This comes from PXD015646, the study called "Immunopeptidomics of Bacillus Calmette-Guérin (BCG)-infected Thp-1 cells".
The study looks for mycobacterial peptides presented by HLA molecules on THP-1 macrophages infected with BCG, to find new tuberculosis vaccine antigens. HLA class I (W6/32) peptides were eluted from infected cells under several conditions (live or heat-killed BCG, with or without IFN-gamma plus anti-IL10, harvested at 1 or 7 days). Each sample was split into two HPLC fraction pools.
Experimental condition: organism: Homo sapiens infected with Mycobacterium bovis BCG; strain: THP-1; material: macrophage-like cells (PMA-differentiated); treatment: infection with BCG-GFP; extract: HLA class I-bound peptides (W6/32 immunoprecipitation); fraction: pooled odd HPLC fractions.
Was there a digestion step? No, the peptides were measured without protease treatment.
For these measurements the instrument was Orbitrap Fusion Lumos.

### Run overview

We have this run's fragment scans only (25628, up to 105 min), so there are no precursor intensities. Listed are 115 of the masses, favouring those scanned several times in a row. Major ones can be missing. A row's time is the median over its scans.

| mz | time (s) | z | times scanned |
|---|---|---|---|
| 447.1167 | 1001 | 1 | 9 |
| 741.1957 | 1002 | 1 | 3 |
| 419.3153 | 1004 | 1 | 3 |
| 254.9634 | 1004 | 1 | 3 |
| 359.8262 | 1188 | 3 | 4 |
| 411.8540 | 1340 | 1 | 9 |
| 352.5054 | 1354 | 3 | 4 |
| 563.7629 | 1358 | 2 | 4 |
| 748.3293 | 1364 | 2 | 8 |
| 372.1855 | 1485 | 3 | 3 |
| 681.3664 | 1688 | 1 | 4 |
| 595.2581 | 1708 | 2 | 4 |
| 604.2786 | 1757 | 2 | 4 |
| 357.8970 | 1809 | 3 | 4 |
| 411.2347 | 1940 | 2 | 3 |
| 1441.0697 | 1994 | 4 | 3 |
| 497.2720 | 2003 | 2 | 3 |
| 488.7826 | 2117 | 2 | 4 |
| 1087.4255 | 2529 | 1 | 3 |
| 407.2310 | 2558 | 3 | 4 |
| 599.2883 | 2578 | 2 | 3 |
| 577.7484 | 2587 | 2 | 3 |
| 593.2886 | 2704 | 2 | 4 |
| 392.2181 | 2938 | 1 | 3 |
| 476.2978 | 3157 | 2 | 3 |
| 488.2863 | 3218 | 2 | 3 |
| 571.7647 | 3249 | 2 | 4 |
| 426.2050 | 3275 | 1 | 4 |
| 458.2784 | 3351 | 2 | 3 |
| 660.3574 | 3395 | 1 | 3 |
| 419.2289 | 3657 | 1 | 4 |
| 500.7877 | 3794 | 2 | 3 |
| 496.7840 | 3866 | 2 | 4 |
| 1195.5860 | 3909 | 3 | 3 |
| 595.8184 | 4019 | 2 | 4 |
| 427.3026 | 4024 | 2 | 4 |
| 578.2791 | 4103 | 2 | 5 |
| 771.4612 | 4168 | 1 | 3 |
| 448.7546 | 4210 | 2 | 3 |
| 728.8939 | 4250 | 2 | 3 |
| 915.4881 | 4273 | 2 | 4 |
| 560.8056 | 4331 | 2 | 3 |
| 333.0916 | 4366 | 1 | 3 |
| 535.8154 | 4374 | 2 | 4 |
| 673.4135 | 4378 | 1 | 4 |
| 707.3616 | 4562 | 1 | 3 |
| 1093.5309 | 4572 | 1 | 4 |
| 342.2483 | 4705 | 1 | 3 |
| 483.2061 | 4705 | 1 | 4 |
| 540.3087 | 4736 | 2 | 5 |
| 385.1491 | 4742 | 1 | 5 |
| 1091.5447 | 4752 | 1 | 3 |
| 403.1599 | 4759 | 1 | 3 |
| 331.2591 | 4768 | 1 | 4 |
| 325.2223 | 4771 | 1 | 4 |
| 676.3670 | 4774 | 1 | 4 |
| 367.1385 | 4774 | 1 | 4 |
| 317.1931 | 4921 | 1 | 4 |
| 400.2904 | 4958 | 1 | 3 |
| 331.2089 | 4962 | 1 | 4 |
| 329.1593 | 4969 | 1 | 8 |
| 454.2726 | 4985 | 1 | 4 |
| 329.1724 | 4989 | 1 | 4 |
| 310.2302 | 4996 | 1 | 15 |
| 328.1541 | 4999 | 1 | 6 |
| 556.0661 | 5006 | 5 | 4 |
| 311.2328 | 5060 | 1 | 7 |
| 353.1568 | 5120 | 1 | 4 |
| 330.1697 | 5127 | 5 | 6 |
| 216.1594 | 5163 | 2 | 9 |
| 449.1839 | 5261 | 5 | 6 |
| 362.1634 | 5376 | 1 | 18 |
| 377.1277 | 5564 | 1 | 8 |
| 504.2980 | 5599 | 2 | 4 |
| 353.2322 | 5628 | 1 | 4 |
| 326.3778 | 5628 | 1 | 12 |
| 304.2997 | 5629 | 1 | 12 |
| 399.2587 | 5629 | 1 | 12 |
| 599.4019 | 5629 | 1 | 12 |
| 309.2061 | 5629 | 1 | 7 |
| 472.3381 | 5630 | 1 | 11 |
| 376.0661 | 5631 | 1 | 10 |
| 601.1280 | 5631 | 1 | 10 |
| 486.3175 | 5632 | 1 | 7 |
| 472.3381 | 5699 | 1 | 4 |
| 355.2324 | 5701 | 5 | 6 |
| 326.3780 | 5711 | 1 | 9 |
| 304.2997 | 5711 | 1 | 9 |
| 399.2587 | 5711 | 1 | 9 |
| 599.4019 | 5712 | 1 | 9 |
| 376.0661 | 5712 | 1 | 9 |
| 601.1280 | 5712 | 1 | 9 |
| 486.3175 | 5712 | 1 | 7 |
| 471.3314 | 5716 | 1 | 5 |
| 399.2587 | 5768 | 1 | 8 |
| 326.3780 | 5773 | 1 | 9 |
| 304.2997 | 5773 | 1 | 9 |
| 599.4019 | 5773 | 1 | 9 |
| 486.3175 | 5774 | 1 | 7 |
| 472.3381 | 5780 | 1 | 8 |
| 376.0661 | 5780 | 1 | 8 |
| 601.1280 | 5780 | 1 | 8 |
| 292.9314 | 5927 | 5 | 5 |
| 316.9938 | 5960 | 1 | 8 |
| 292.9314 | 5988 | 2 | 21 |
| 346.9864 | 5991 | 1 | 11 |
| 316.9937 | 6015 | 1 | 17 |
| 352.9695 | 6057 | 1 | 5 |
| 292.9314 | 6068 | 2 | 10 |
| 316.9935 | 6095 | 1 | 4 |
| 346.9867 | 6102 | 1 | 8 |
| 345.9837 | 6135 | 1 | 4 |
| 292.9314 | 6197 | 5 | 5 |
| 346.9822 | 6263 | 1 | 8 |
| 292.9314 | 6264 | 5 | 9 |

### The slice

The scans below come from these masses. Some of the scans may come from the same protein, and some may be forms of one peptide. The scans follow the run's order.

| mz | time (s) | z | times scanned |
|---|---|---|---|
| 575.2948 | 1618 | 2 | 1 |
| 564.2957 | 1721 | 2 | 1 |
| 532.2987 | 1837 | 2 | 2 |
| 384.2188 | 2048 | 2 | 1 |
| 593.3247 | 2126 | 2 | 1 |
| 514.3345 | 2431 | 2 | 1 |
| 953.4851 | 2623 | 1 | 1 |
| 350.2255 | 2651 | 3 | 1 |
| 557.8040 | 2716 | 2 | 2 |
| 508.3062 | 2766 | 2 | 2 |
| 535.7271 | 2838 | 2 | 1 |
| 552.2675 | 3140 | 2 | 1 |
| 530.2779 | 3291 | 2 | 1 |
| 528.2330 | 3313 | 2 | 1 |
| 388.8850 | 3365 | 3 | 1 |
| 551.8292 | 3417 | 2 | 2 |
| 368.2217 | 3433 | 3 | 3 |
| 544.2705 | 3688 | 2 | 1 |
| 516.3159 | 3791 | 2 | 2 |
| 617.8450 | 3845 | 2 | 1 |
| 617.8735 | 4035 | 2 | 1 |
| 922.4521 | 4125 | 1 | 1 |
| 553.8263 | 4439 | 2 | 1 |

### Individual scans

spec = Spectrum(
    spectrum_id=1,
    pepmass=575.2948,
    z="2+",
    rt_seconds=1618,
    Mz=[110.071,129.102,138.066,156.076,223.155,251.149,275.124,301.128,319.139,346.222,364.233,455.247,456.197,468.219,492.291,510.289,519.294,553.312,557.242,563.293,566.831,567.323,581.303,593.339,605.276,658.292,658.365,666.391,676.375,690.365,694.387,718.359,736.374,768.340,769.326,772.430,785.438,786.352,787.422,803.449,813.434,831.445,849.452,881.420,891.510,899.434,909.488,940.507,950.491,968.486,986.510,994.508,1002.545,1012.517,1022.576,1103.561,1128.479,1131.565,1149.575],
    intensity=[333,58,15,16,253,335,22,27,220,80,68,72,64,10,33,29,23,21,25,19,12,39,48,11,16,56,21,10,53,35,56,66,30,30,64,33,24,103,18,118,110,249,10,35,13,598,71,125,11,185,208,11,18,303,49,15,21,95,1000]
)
Leading candidate: HLIQTTHHY (prob. 0.99)
Protein: RNA helicase aquarius (AQR, O60306, Homo sapiens)
Peak identities:
319.139 y2
456.197 y3
557.242 y4
658.292 y5
786.352 y6
899.434 y7
1012.517 y8
251.149 b2
364.233 b3
492.291 b4
593.339 b5
694.387 b6
831.445 b7
301.128 y2-H2O
768.340 y6-H2O
769.326 y6-NH3
881.420 y7-H2O
994.508 y8-H2O
346.222 b3-H2O
676.375 b6-H2O
813.434 b7-H2O
950.491 b8-H2O
223.155 a2
666.391 a6
803.449 a7
1149.575 parent
275.124 internal HH
468.219 internal QTTH
110.071 imm(H)
Probable co-eluting peptide: KLHQRVEQL, 2+, precursor 575.84. Ions: y6 772.430, b7 891.510, y7 909.488, y8 1022.576

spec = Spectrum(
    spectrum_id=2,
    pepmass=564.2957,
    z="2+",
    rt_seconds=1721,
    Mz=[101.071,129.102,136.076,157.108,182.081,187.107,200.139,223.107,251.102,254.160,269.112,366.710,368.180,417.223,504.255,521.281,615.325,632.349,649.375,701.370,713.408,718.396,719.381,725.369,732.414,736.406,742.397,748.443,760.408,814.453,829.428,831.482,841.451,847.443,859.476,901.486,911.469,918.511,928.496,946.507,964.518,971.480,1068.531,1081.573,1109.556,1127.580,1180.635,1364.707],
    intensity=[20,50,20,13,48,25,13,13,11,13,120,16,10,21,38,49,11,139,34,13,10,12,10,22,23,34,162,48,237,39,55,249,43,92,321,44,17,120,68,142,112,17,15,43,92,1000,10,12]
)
Leading candidate: RPYSKQVSY (prob. 0.99)
Protein: Disintegrin and metalloproteinase domain-containing protein 9 (ADAM9, Q13443, Homo sapiens)
Peak identities:
182.081 y1
269.112 y2
368.180 y3
971.480 y8
254.160 b2
417.223 b3
504.255 b4
632.349 b5
760.408 b6
859.476 b7
946.507 b8
251.102 y2-H2O
615.325 b5-NH3
742.397 b6-H2O
928.496 b8-H2O
732.414 a6
831.482 a7
918.511 a8
1127.580 parent
101.071 imm(Q)
136.076 imm(Y)

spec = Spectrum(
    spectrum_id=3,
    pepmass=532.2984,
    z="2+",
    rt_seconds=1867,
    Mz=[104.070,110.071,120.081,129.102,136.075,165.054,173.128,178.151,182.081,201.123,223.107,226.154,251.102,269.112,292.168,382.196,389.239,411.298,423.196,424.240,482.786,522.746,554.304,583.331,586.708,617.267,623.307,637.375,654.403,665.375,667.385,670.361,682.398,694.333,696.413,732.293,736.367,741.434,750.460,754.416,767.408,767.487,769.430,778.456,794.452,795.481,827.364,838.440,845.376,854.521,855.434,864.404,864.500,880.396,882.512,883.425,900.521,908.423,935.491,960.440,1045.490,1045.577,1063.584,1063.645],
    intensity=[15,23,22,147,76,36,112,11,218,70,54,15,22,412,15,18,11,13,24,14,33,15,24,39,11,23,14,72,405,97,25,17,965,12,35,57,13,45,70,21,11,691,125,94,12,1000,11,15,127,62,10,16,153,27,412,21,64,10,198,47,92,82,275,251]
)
Leading candidate: KPRSNVISY (prob. 0.99)
Protein: Homeodomain-interacting protein kinase 1 (HIPK1, Q86Z02, Homo sapiens)
Peak identities:
182.081 y1
269.112 y2
382.196 y3
838.440 y7
935.491 y8
226.154 b2
583.331 b5
292.168 b5^2+
682.398 b6
795.481 b7
882.512 b8
251.102 y2-H2O
665.375 b6-NH3
778.456 b7-NH3
389.239 b7-H2O^2+
864.500 b8-H2O
654.403 a6
767.487 a7
854.521 a8
1063.584 parent
173.128 internal IS-CO
201.123 internal IS
554.304 internal PRSNV
667.385 internal PRSNVI
136.075 imm(Y)

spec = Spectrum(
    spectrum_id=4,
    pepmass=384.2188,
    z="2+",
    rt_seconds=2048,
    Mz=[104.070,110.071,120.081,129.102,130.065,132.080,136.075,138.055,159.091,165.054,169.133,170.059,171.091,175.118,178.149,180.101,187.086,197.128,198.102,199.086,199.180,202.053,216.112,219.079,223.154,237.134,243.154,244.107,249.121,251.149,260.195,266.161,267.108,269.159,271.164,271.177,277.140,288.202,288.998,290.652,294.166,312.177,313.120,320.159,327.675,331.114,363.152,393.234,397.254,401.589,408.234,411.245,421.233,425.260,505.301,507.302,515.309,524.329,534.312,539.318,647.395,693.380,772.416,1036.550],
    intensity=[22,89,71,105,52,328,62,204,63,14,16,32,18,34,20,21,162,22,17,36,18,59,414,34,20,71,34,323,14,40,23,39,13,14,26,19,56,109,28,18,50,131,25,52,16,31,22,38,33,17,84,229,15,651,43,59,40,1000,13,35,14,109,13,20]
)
Leading candidate: no reliable match

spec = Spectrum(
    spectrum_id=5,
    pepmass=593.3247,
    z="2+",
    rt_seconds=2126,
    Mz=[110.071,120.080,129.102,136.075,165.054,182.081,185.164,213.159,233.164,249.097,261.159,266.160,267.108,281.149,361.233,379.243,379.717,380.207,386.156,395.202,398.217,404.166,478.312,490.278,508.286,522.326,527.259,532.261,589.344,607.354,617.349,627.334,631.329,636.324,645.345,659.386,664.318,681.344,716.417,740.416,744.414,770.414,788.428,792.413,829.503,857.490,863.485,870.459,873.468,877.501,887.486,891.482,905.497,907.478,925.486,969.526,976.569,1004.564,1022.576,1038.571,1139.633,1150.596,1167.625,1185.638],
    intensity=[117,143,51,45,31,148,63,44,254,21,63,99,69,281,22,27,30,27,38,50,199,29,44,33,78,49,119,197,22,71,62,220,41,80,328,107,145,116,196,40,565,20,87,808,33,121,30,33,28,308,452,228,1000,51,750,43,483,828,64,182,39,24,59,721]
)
Leading candidate: FLHEHKIVY (prob. 0.99)
Protein: Serine/threonine-protein kinase N1 (PKN1, Q16512, Homo sapiens)
Peak identities:
182.081 y1
281.149 y2
522.326 y4
659.386 y5
788.428 y6
925.486 y7
1038.571 y8
261.159 b2
398.217 b3
527.259 b4
664.318 b5
792.413 b6
905.497 b7
1004.564 b8
770.414 y6-H2O
907.478 y7-H2O
380.207 b3-H2O
887.486 b7-H2O
233.164 a2
636.324 a5
877.501 a7
976.569 a8
1185.638 parent
185.164 internal IV-CO
213.159 internal IV
249.097 internal HE-H2O
266.160 internal HK
267.108 internal HE
379.243 internal HKI
386.156 internal HEH-H2O
395.202 internal EHK
404.166 internal HEH
478.312 internal HKIV
508.286 internal EHKI
532.261 internal HEHK
110.071 imm(H)
120.080 imm(F)
136.075 imm(Y)

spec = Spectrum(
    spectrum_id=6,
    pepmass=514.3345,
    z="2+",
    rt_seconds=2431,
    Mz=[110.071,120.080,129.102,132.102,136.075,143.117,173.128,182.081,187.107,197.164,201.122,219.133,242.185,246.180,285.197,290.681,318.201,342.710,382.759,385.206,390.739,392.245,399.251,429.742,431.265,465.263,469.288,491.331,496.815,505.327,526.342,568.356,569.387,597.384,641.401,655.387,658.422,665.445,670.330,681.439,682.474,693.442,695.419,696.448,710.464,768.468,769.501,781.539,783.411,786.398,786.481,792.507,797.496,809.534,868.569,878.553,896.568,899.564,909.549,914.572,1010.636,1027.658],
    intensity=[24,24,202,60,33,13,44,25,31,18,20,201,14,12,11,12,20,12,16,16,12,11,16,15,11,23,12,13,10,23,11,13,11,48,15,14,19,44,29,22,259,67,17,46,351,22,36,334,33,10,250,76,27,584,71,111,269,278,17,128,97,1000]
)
Leading candidate: KLQRAIVSI (prob. 0.99)
Protein: Protein mono-ADP-ribosyltransferase PARP9 (PARP9, Q8IXQ6, Homo sapiens)
Peak identities:
132.102 y1
219.133 y2
318.201 y3
658.422 y6
786.481 y7
899.564 y8
242.185 b2
526.342 b4
597.384 b5
710.464 b6
809.534 b7
896.568 b8
201.122 y2-H2O
641.401 y6-NH3
768.468 y7-H2O
290.681 b5-NH3^2+
693.442 b6-NH3
792.507 b7-NH3
878.553 b8-H2O
569.387 a5
682.474 a6
781.539 a7
868.569 a8
505.327 parent-H2O^2+
1027.658 parent
187.107 internal VS
469.288 internal LQRA

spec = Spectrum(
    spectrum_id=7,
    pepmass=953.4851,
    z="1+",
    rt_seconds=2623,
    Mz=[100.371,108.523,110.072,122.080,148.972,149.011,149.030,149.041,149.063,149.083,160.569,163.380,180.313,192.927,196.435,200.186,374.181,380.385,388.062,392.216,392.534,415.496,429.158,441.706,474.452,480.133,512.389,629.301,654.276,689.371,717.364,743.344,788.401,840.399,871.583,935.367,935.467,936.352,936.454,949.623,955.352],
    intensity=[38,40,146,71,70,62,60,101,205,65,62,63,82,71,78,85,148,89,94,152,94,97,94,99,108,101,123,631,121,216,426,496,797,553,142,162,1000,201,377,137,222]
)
Leading candidate: LPNGPTHAF (prob. 0.90); alternatively LPNGPTAHF (prob. 0.05)
Protein: Ankyrin repeat domain-containing protein 50 (ANKRD50, Q9ULJ7, Homo sapiens)
Peak identities, assuming the first:
374.181 y3
629.301 y6
743.344 y7
840.399 y8
717.364 b7
788.401 b8
689.371 a7
935.467 parent-H2O
936.454 parent-NH3
110.072 imm(H)

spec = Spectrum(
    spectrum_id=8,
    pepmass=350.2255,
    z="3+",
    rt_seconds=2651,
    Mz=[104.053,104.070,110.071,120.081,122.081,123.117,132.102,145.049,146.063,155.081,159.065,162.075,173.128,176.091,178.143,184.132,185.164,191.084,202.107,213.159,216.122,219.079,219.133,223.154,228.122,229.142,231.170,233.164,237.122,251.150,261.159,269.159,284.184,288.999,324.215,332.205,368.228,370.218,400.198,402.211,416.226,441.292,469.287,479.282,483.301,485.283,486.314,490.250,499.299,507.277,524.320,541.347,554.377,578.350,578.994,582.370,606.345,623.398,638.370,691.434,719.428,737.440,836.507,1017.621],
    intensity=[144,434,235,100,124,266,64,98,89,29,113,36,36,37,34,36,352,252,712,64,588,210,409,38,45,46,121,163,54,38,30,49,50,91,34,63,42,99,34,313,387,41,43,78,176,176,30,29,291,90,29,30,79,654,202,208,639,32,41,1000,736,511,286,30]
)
Leading candidate: VLVNRVHLV (prob. 0.98)
Protein: ATP-dependent RNA helicase DHX58 (DHX58, Q96C10, Homo sapiens)
Peak identities:
231.170 y2
368.228 y3
623.398 y5
737.440 y6
836.507 y7
213.159 b2
582.370 b5
185.164 a2
554.377 a5
110.071 imm(H)

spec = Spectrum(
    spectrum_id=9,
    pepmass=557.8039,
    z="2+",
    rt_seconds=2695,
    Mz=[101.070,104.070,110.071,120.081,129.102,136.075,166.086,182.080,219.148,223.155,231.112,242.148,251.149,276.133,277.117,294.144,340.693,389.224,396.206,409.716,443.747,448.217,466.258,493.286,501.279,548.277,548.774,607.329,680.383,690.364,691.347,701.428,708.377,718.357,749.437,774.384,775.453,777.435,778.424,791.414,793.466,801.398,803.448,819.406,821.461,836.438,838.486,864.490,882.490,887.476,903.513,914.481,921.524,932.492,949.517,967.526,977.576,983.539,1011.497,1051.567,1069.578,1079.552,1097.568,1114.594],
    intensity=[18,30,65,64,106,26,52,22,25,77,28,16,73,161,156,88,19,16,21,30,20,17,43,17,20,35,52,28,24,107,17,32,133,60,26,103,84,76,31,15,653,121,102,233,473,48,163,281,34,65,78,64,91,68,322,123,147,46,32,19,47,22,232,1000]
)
Leading candidate: [-17.0265]-QPKRNTIQF (prob. 0.99)
Protein: RNA helicase aquarius (AQR, O60306, Homo sapiens)
Peak identities:
166.086 y1
294.144 y2
778.424 y6
493.286 b4
607.329 b5
708.377 b6
821.461 b7
949.517 b8
276.133 y2-H2O
277.117 y2-NH3
690.364 b6-H2O
691.347 b6-NH3
803.448 b7-H2O
932.492 b8-NH3
466.258 b8-H2O^2+
680.383 a6
793.466 a7
921.524 a8
1114.594 parent
101.070 imm(Q)
120.081 imm(F)

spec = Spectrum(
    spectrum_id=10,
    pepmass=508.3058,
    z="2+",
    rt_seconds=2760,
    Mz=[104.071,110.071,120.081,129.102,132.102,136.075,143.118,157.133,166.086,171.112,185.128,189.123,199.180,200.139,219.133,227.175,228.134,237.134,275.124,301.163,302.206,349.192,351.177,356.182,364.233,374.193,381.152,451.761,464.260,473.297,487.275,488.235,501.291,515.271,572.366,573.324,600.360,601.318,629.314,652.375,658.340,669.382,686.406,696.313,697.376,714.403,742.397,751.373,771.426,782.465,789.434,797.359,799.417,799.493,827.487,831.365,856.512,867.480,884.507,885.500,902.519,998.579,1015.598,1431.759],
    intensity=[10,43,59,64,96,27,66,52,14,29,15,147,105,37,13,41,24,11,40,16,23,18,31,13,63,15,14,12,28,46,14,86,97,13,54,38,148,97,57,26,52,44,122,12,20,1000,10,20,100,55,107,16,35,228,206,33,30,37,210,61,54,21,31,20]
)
Leading candidate: ILHHVNIGL (prob. 0.99)
Protein: Activating signal cointegrator 1 complex subunit 3 (ASCC3, Q8N3C0, Homo sapiens)
Peak identities:
132.102 y1
189.123 y2
302.206 y3
652.375 y6
789.434 y7
902.519 y8
451.761 y8^2+
227.175 b2
364.233 b3
501.291 b4
600.360 b5
714.403 b6
827.487 b7
884.507 b8
171.112 y2-H2O
885.500 y8-NH3
697.376 b6-NH3
349.192 b6-NH3^2+
867.480 b8-NH3
199.180 a2
473.297 a4
572.366 a5
686.406 a6
799.493 a7
856.512 a8
1015.598 parent
200.139 internal NI-CO
228.134 internal NI
237.134 internal HV
275.124 internal HH
351.177 internal HVN
374.193 internal HHV
464.260 internal HVNI
487.275 internal LHHV
488.235 internal HHVN
110.071 imm(H)

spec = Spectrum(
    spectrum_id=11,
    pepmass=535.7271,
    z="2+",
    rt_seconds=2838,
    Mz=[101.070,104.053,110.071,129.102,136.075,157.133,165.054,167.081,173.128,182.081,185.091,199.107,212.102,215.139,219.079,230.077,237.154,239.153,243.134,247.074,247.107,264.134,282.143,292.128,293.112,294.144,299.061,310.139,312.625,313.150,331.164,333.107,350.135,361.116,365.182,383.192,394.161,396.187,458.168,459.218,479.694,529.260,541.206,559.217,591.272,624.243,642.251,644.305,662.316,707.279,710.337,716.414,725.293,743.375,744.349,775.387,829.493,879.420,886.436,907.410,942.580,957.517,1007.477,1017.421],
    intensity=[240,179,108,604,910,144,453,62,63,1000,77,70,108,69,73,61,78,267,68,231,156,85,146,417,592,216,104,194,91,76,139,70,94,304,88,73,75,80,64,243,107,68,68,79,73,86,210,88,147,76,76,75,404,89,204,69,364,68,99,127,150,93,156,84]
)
Leading candidate: MDNPTTTQY (prob. 0.99)
Protein: Dynein light chain roadblock-type 1 (DYNLRB1, Q9NP97, Homo sapiens)
Peak identities:
182.081 y1
310.139 y2
710.337 y6
247.074 b2
361.116 b3
458.168 b4
559.217 b5
292.128 y2-H2O
293.112 y2-NH3
394.161 y3-NH3
541.206 b5-H2O
642.251 b6-H2O
219.079 a2
313.150 internal NPT
529.260 internal PTTTQ
101.070 imm(Q)
104.053 imm(M)
136.075 imm(Y)

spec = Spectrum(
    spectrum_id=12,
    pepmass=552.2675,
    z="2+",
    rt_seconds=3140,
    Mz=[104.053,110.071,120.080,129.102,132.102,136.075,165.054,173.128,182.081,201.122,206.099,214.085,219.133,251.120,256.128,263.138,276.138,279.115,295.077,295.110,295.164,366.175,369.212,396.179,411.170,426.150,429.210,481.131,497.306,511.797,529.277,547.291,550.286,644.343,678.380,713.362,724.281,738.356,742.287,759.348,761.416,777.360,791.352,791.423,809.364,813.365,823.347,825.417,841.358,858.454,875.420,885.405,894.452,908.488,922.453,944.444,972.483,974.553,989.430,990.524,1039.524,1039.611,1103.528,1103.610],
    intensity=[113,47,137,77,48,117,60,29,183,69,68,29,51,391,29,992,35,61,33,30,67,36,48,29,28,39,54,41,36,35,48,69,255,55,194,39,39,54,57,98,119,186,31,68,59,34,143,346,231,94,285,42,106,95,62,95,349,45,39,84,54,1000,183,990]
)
Leading candidate: MFM[+15.9949]KPGTLY (prob. 0.99)
Protein: DNA-3-methyladenine glycosylase (MPG, P29372, Homo sapiens)
Peak identities:
182.081 y1
295.164 y2
550.286 y5
678.380 y6
825.417 y7
972.483 y8
279.115 b2
426.150 b3
809.364 b7
922.453 b8
761.416 y7-CH4SO
908.488 y8-CH4SO
791.352 b7-H2O
396.179 b7-H2O^2+
858.454 b8-CH4SO
251.120 a2
894.452 a8
1103.528 parent
256.128 internal PGT
369.212 internal PGTL
104.053 imm(M)
120.080 imm(F)
136.075 imm(Y)

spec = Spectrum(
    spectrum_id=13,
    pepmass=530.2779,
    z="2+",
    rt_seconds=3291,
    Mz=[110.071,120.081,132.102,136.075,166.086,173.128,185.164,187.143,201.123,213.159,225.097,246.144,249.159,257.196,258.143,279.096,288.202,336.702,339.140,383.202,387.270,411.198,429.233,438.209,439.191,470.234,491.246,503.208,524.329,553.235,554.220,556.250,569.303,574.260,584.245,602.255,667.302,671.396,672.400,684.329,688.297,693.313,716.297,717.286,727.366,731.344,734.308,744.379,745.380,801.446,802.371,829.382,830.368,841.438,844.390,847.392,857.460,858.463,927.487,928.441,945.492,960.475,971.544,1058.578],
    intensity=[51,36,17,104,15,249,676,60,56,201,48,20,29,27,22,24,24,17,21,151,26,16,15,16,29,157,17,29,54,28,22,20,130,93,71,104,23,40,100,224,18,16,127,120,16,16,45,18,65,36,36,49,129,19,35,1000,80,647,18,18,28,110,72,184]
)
Leading candidate: VIYDVSHNI (prob. 0.99)
Protein: RNA-splicing ligase RtcB homolog (RTCB, Q9Y3I0, Homo sapiens)
Peak identities:
132.102 y1
246.144 y2
383.202 y3
470.234 y4
569.303 y5
684.329 y6
847.392 y7
960.475 y8
213.159 b2
491.246 b4
928.441 b8
667.302 y6-NH3
829.382 y7-H2O
830.368 y7-NH3
185.164 a2
225.097 internal SH
279.096 internal YD
339.140 internal SHN
438.209 internal VSHN
439.191 internal DVSH
110.071 imm(H)
136.075 imm(Y)
Probable co-eluting peptide: SLGEFHVRL, 2+, precursor 529.29. Ions: b2 201.123, b3 258.143, y2 288.202, y3 387.270, y4 524.329, y5 671.396, y7 857.460

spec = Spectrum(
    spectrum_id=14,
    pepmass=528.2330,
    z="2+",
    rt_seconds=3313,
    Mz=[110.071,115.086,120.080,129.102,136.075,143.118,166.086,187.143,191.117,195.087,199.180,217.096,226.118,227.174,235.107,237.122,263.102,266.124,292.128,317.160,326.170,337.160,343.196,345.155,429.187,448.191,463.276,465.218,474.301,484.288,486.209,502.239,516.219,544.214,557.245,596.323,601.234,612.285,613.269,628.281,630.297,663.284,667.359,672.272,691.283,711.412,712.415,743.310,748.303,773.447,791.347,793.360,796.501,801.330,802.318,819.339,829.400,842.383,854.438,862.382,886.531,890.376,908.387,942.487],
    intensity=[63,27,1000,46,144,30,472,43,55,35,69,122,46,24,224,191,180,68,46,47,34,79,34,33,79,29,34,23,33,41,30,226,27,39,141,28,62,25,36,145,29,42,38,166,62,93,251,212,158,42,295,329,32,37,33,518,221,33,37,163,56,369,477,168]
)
Leading candidate: FDYQHGAAF (prob. 0.99)
Protein: Arginine/serine-rich protein PNISR (PNISR, Q8TF01, Homo sapiens)
Peak identities:
166.086 y1
237.122 y2
502.239 y5
630.297 y6
793.360 y7
908.387 y8
263.102 b2
691.283 b5
748.303 b6
819.339 b7
890.376 b8
613.269 y6-NH3
801.330 b7-H2O
802.318 b7-NH3
235.107 a2
663.284 a5
791.347 a7
862.382 a8
195.087 internal HG
266.124 internal QH
292.128 internal YQ
337.160 internal HGAA
429.187 internal YQH
486.209 internal YQHG
544.214 internal DYQH
110.071 imm(H)
120.080 imm(F)
136.075 imm(Y)

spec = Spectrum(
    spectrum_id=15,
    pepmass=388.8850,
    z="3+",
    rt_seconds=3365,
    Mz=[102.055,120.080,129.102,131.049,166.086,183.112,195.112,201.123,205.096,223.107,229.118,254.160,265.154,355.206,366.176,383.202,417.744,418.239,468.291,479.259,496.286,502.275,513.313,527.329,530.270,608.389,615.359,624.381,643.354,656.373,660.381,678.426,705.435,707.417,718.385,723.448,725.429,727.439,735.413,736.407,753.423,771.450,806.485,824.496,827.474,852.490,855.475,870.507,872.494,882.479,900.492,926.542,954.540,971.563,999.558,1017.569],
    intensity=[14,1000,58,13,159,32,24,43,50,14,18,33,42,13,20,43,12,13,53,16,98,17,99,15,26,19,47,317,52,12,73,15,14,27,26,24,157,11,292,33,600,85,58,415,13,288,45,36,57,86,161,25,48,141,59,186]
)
Leading candidate: FPRELKEVF (prob. 0.99)
Protein: Ras GTPase-activating protein nGAP (RASAL2, Q9UJF2, Homo sapiens) (or a close relative)
Peak identities:
166.086 y1
265.154 y2
1017.569 y8
530.270 b4
643.354 b5
771.450 b6
900.492 b7
999.558 b8
882.479 b7-H2O
502.275 a4
615.359 a5
872.494 a7
971.563 a8
383.202 internal PRE
496.286 internal PREL
527.329 internal RELK
624.381 internal PRELK
753.423 internal PRELKE
102.055 imm(E)
120.080 imm(F)

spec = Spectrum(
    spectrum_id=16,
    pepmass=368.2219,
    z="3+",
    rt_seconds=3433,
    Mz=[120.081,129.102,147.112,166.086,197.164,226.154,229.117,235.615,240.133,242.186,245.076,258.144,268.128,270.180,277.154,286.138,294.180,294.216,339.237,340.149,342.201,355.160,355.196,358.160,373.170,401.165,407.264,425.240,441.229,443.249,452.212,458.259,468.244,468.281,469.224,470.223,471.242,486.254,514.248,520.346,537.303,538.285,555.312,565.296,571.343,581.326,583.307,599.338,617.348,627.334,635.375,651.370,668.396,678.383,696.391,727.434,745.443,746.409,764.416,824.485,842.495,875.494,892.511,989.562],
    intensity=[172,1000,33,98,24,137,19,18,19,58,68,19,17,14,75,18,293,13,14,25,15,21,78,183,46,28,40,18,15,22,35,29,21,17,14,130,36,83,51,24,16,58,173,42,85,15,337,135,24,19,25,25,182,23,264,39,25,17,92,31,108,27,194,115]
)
Leading candidate: LPKEDLIKF (prob. 0.99)
Protein: GRIP and coiled-coil domain-containing protein 2 (GCC2, Q8IWJ2, Homo sapiens)
Peak identities:
166.086 y1
294.180 y2
407.264 y3
520.346 y4
635.375 y5
764.416 y6
892.511 y7
989.562 y8
339.237 b3
468.281 b4
583.307 b5
696.391 b6
277.154 y2-NH3
746.409 y6-H2O
565.296 b5-H2O
678.383 b6-H2O
555.312 a5
668.396 a6
340.149 internal EDL-H2O
342.201 internal DLI
355.160 internal KED-H2O
355.196 internal PKE
358.160 internal EDL
373.170 internal KED
470.223 internal PKED
471.242 internal EDLI
486.254 internal KEDL
120.081 imm(F)

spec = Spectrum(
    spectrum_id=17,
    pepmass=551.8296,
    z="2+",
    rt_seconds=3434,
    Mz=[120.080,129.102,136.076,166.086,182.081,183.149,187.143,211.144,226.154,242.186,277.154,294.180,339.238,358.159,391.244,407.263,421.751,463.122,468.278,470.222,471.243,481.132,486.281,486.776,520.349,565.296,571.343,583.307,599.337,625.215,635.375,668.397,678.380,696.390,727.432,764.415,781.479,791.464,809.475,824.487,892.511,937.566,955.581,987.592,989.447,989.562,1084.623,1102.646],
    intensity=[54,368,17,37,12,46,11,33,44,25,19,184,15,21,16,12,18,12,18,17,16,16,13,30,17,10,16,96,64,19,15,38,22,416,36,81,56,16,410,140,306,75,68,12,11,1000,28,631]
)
Same neutral mass as scan 16, in a different charge state and at about the same time. Recurring here: that scan's y1, y2, y3, y4, y5, y6, y7 and y8.
Leading candidate: LPKEDLIKF (prob. 0.99)
Protein: GRIP and coiled-coil domain-containing protein 2 (GCC2, Q8IWJ2, Homo sapiens)
Peak identities:
166.086 y1
294.180 y2
407.263 y3
520.349 y4
635.375 y5
764.415 y6
892.511 y7
989.562 y8
211.144 b2
339.238 b3
468.278 b4
583.307 b5
696.390 b6
809.475 b7
937.566 b8
277.154 y2-NH3
486.281 y8-H2O^2+
486.776 y8-NH3^2+
565.296 b5-H2O
678.380 b6-H2O
791.464 b7-H2O
183.149 a2
668.397 a6
781.479 a7
1102.646 parent
226.154 internal PK
242.186 internal IK
358.159 internal EDL
470.222 internal PKED
471.243 internal EDLI
120.080 imm(F)

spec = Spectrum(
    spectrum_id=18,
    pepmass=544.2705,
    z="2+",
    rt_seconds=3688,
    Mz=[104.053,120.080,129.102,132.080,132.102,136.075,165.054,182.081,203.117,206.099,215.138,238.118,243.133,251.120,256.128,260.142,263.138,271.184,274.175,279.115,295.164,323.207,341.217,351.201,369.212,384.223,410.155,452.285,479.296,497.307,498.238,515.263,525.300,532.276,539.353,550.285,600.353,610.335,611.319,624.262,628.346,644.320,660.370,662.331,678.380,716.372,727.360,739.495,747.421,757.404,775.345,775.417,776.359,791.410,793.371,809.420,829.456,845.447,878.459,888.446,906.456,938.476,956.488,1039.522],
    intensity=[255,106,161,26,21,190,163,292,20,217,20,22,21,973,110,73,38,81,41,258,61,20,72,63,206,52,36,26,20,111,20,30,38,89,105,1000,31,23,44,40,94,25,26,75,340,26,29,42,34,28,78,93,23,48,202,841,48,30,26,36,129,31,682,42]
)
Compared with scan 12, this peptide measures about 15.99 Da lighter. Shared peaks include that scan's b2, y1, y2, y5 and y6. Shifted by that mass: scan 12's b3 to 410.155, b7 to 793.371, b8 to 906.456, y7 to 809.420, y8 to 956.488.
Leading candidate: MFMKPGTLY (prob. 0.99)
Protein: DNA-3-methyladenine glycosylase (MPG, P29372, Homo sapiens)
Peak identities:
182.081 y1
295.164 y2
550.285 y5
678.380 y6
809.420 y7
956.488 y8
279.115 b2
410.155 b3
793.371 b7
906.456 b8
532.276 y5-H2O
660.370 y6-H2O
791.410 y7-H2O
938.476 y8-H2O
888.446 b8-H2O
251.120 a2
878.459 a8
215.138 internal TL
238.118 internal PGT-H2O
256.128 internal PGT
260.142 internal MK
369.212 internal PGTL
384.223 internal KPGT
104.053 imm(M)
120.080 imm(F)
136.075 imm(Y)

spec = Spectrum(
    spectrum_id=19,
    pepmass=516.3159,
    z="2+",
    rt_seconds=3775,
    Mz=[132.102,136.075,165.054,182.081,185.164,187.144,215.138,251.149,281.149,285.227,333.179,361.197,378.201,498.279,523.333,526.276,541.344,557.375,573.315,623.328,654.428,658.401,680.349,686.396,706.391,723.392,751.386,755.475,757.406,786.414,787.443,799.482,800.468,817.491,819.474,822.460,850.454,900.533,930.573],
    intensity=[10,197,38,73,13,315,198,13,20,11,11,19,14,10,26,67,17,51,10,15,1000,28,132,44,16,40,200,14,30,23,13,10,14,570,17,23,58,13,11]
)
Leading candidate: TLYPGRVIL (prob. 0.99)
Protein: Transient receptor potential cation channel subfamily M member 2 (TRPM2, O94759, Homo sapiens)
Peak identities:
132.102 y1
557.375 y5
654.428 y6
817.491 y7
930.573 y8
215.138 b2
378.201 b3
787.443 b7
900.533 b8
800.468 y7-NH3
187.144 a2
523.333 internal PGRVI
136.075 imm(Y)

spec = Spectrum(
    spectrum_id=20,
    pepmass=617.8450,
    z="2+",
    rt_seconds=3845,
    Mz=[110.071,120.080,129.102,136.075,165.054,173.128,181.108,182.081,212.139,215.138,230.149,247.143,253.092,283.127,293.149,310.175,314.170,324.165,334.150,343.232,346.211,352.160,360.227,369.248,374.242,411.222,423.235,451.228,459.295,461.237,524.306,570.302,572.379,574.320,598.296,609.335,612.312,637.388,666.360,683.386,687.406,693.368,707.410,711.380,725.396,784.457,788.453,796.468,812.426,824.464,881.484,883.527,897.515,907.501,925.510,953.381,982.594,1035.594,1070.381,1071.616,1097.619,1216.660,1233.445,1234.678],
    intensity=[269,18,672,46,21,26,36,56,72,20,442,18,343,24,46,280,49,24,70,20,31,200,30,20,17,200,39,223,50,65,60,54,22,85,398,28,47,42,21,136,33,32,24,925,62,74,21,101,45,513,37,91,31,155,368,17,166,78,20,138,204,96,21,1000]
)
Leading candidate: HDVVFLITKY (prob. 0.99)
Protein: Clathrin heavy chain 1 (CLTC, Q00610, Homo sapiens)
Peak identities:
182.081 y1
310.175 y2
411.222 y3
524.306 y4
637.388 y5
784.457 y6
883.527 y7
982.594 y8
1097.619 y9
253.092 b2
352.160 b3
451.228 b4
598.296 b5
711.380 b6
824.464 b7
925.510 b8
293.149 y2-NH3
334.150 b3-H2O
693.368 b6-H2O
907.501 b8-H2O
1035.594 b9-H2O
324.165 a3
423.235 a4
570.302 a5
683.386 a6
796.468 a7
897.515 a8
609.335 parent-NH3^2+
1234.678 parent
212.139 internal TK-H2O
215.138 internal IT
230.149 internal TK
247.143 internal VF
314.170 internal DVV
343.232 internal ITK
346.211 internal VVF
360.227 internal VFL
374.242 internal FLI
459.295 internal VVFL
461.237 internal DVVF
110.071 imm(H)
120.080 imm(F)
136.075 imm(Y)

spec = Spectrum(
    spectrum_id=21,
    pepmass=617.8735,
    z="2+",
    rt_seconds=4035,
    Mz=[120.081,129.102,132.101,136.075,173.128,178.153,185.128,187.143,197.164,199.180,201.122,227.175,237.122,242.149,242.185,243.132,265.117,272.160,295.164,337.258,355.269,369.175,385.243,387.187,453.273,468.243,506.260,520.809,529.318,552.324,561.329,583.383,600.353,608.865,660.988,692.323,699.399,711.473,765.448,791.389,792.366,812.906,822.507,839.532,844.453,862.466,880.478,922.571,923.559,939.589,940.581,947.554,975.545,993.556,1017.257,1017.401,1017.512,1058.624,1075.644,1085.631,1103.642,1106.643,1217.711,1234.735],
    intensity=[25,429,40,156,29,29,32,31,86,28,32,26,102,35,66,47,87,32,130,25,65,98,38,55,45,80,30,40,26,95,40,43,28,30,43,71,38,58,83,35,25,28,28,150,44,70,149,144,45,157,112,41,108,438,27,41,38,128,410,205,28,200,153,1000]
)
Leading candidate: KLLDKLQTYL (prob. 0.99)
Protein: WD repeat-containing protein 26 (WDR26, Q9H7D7, Homo sapiens)
Peak identities:
132.101 y1
295.164 y2
765.448 y6
880.478 y7
993.556 y8
1106.643 y9
242.185 b2
355.269 b3
711.473 b6
839.532 b7
940.581 b8
1103.642 b9
552.324 b9^2+
506.260 y4-H2O
862.466 y7-H2O
975.545 y8-H2O
337.258 b3-H2O
453.273 b4-NH3
822.507 b7-NH3
922.571 b8-H2O
923.559 b8-NH3
1085.631 b9-H2O
1075.644 a9
608.865 parent-H2O^2+
1234.735 parent
136.075 imm(Y)

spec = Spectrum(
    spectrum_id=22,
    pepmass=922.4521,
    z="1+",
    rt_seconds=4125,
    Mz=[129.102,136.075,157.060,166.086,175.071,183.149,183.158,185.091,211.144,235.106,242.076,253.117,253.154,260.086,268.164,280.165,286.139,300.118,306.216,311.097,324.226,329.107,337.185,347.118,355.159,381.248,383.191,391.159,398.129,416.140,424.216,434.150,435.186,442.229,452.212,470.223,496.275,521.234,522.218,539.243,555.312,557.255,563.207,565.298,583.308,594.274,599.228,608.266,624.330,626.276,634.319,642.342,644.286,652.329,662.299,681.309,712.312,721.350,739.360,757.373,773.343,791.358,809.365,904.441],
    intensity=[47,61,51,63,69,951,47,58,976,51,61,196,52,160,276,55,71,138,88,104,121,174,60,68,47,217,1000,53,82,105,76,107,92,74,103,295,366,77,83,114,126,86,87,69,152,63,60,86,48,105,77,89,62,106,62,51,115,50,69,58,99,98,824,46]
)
Leading candidate: IPGDSSLSF (prob. 0.99)
Protein: Type II iodothyronine deiodinase (DIO2, Q92813, Homo sapiens)
Peak identities:
166.086 y1
253.117 y2
712.312 y7
809.365 y8
211.144 b2
268.164 b3
383.191 b4
470.223 b5
557.255 b6
757.373 b8
235.106 y2-H2O
791.358 y8-H2O
452.212 b5-H2O
539.243 b6-H2O
652.329 b7-H2O
739.360 b8-H2O
183.149 a2
442.229 a5
904.441 parent-H2O
157.060 internal SS-H2O
175.071 internal SS
242.076 internal GDS-H2O
260.086 internal GDS
347.118 internal GDSS

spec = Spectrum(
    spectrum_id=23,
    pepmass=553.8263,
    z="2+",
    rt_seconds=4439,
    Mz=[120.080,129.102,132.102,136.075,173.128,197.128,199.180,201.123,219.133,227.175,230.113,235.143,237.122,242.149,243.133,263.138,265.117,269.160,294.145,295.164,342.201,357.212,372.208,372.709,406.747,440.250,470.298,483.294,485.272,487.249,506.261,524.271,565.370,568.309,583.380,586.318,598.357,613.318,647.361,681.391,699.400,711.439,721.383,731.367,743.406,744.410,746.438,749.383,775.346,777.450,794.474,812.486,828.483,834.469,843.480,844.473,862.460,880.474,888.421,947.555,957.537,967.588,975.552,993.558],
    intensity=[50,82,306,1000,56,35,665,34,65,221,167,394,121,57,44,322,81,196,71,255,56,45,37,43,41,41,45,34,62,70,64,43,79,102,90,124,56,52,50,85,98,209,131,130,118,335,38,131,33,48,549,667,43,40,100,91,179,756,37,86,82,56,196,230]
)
Relative to scan 21, the neutral mass is about 128.09 Da lighter. The peaks in common include scan 21's y1, y2, y7 and y8. Moved by the same mass: scan 21's b3 to 227.175 (b2 here), b6 to 583.380 (b5 here), b7 to 711.439 (b6 here), b8 to 812.486 (b7 here), b9 to 975.552 (b8 here).
Leading candidate: LLDKLQTYL (prob. 0.99)
Protein: WD repeat-containing protein 26 (WDR26, Q9H7D7, Homo sapiens)
Peak identities:
132.102 y1
295.164 y2
524.271 y4
880.474 y7
993.558 y8
227.175 b2
342.201 b3
470.298 b4
583.380 b5
711.439 b6
812.486 b7
406.747 b7^2+
975.552 b8
506.261 y4-H2O
862.460 y7-H2O
565.370 b5-H2O
794.474 b7-H2O
957.537 b8-H2O
199.180 a2
947.555 a8
230.113 internal QT
237.122 internal TY-CO
242.149 internal LQ
265.117 internal TY
357.212 internal LDK
485.272 internal DKLQ
136.075 imm(Y)

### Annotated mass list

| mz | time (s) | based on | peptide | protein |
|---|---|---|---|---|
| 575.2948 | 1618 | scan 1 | HLIQTTHHY | AQR |
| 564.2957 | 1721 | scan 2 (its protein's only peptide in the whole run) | RPYSKQVSY | ADAM9 (rests on one peptide) |
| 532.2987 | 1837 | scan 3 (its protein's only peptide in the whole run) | KPRSNVISY | HIPK1 (rests on one peptide) |
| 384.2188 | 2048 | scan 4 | unlabelled | - |
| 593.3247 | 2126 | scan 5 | FLHEHKIVY | PKN1 |
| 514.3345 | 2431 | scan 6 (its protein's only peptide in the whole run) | KLQRAIVSI | PARP9 (rests on one peptide) |
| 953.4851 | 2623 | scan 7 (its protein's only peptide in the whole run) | LPNGPTHAF | ANKRD50 (rests on one peptide) |
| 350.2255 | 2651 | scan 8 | VLVNRVHLV | DHX58 |
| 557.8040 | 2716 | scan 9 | [-17.0265]-QPKRNTIQF | AQR |
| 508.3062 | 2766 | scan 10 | ILHHVNIGL | ASCC3 |
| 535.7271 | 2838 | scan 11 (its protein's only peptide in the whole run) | MDNPTTTQY | DYNLRB1 (rests on one peptide) |
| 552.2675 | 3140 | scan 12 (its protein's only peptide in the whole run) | MFM[+15.9949]KPGTLY | MPG (rests on one peptide) |
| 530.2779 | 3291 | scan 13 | VIYDVSHNI | RTCB |
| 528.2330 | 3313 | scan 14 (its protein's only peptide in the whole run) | FDYQHGAAF | PNISR (rests on one peptide) |
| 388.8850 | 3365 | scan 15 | FPRELKEVF | RASAL2 (or a close relative) |
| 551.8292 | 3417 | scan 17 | LPKEDLIKF | GCC2 |
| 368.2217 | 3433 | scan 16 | LPKEDLIKF | GCC2 |
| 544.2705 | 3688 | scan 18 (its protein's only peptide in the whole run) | MFMKPGTLY | MPG (rests on one peptide) |
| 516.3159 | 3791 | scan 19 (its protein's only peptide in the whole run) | TLYPGRVIL | TRPM2 (rests on one peptide) |
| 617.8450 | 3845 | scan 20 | HDVVFLITKY | CLTC |
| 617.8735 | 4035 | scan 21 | KLLDKLQTYL | WDR26 |
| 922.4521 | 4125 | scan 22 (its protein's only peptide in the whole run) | IPGDSSLSF | DIO2 (rests on one peptide) |
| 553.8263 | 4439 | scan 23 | LLDKLQTYL | WDR26 |

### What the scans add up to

- Scans 1 and 9: 2 peptides of RNA helicase aquarius (AQR, O60306, Homo sapiens). These scans cover residues 794-802 and 1371-1379 of its 1485 residues.
- Scans 21 and 23: 2 peptides of WD repeat-containing protein 26 (WDR26, Q9H7D7, Homo sapiens). These scans cover residues 281-290 of its 661 residues.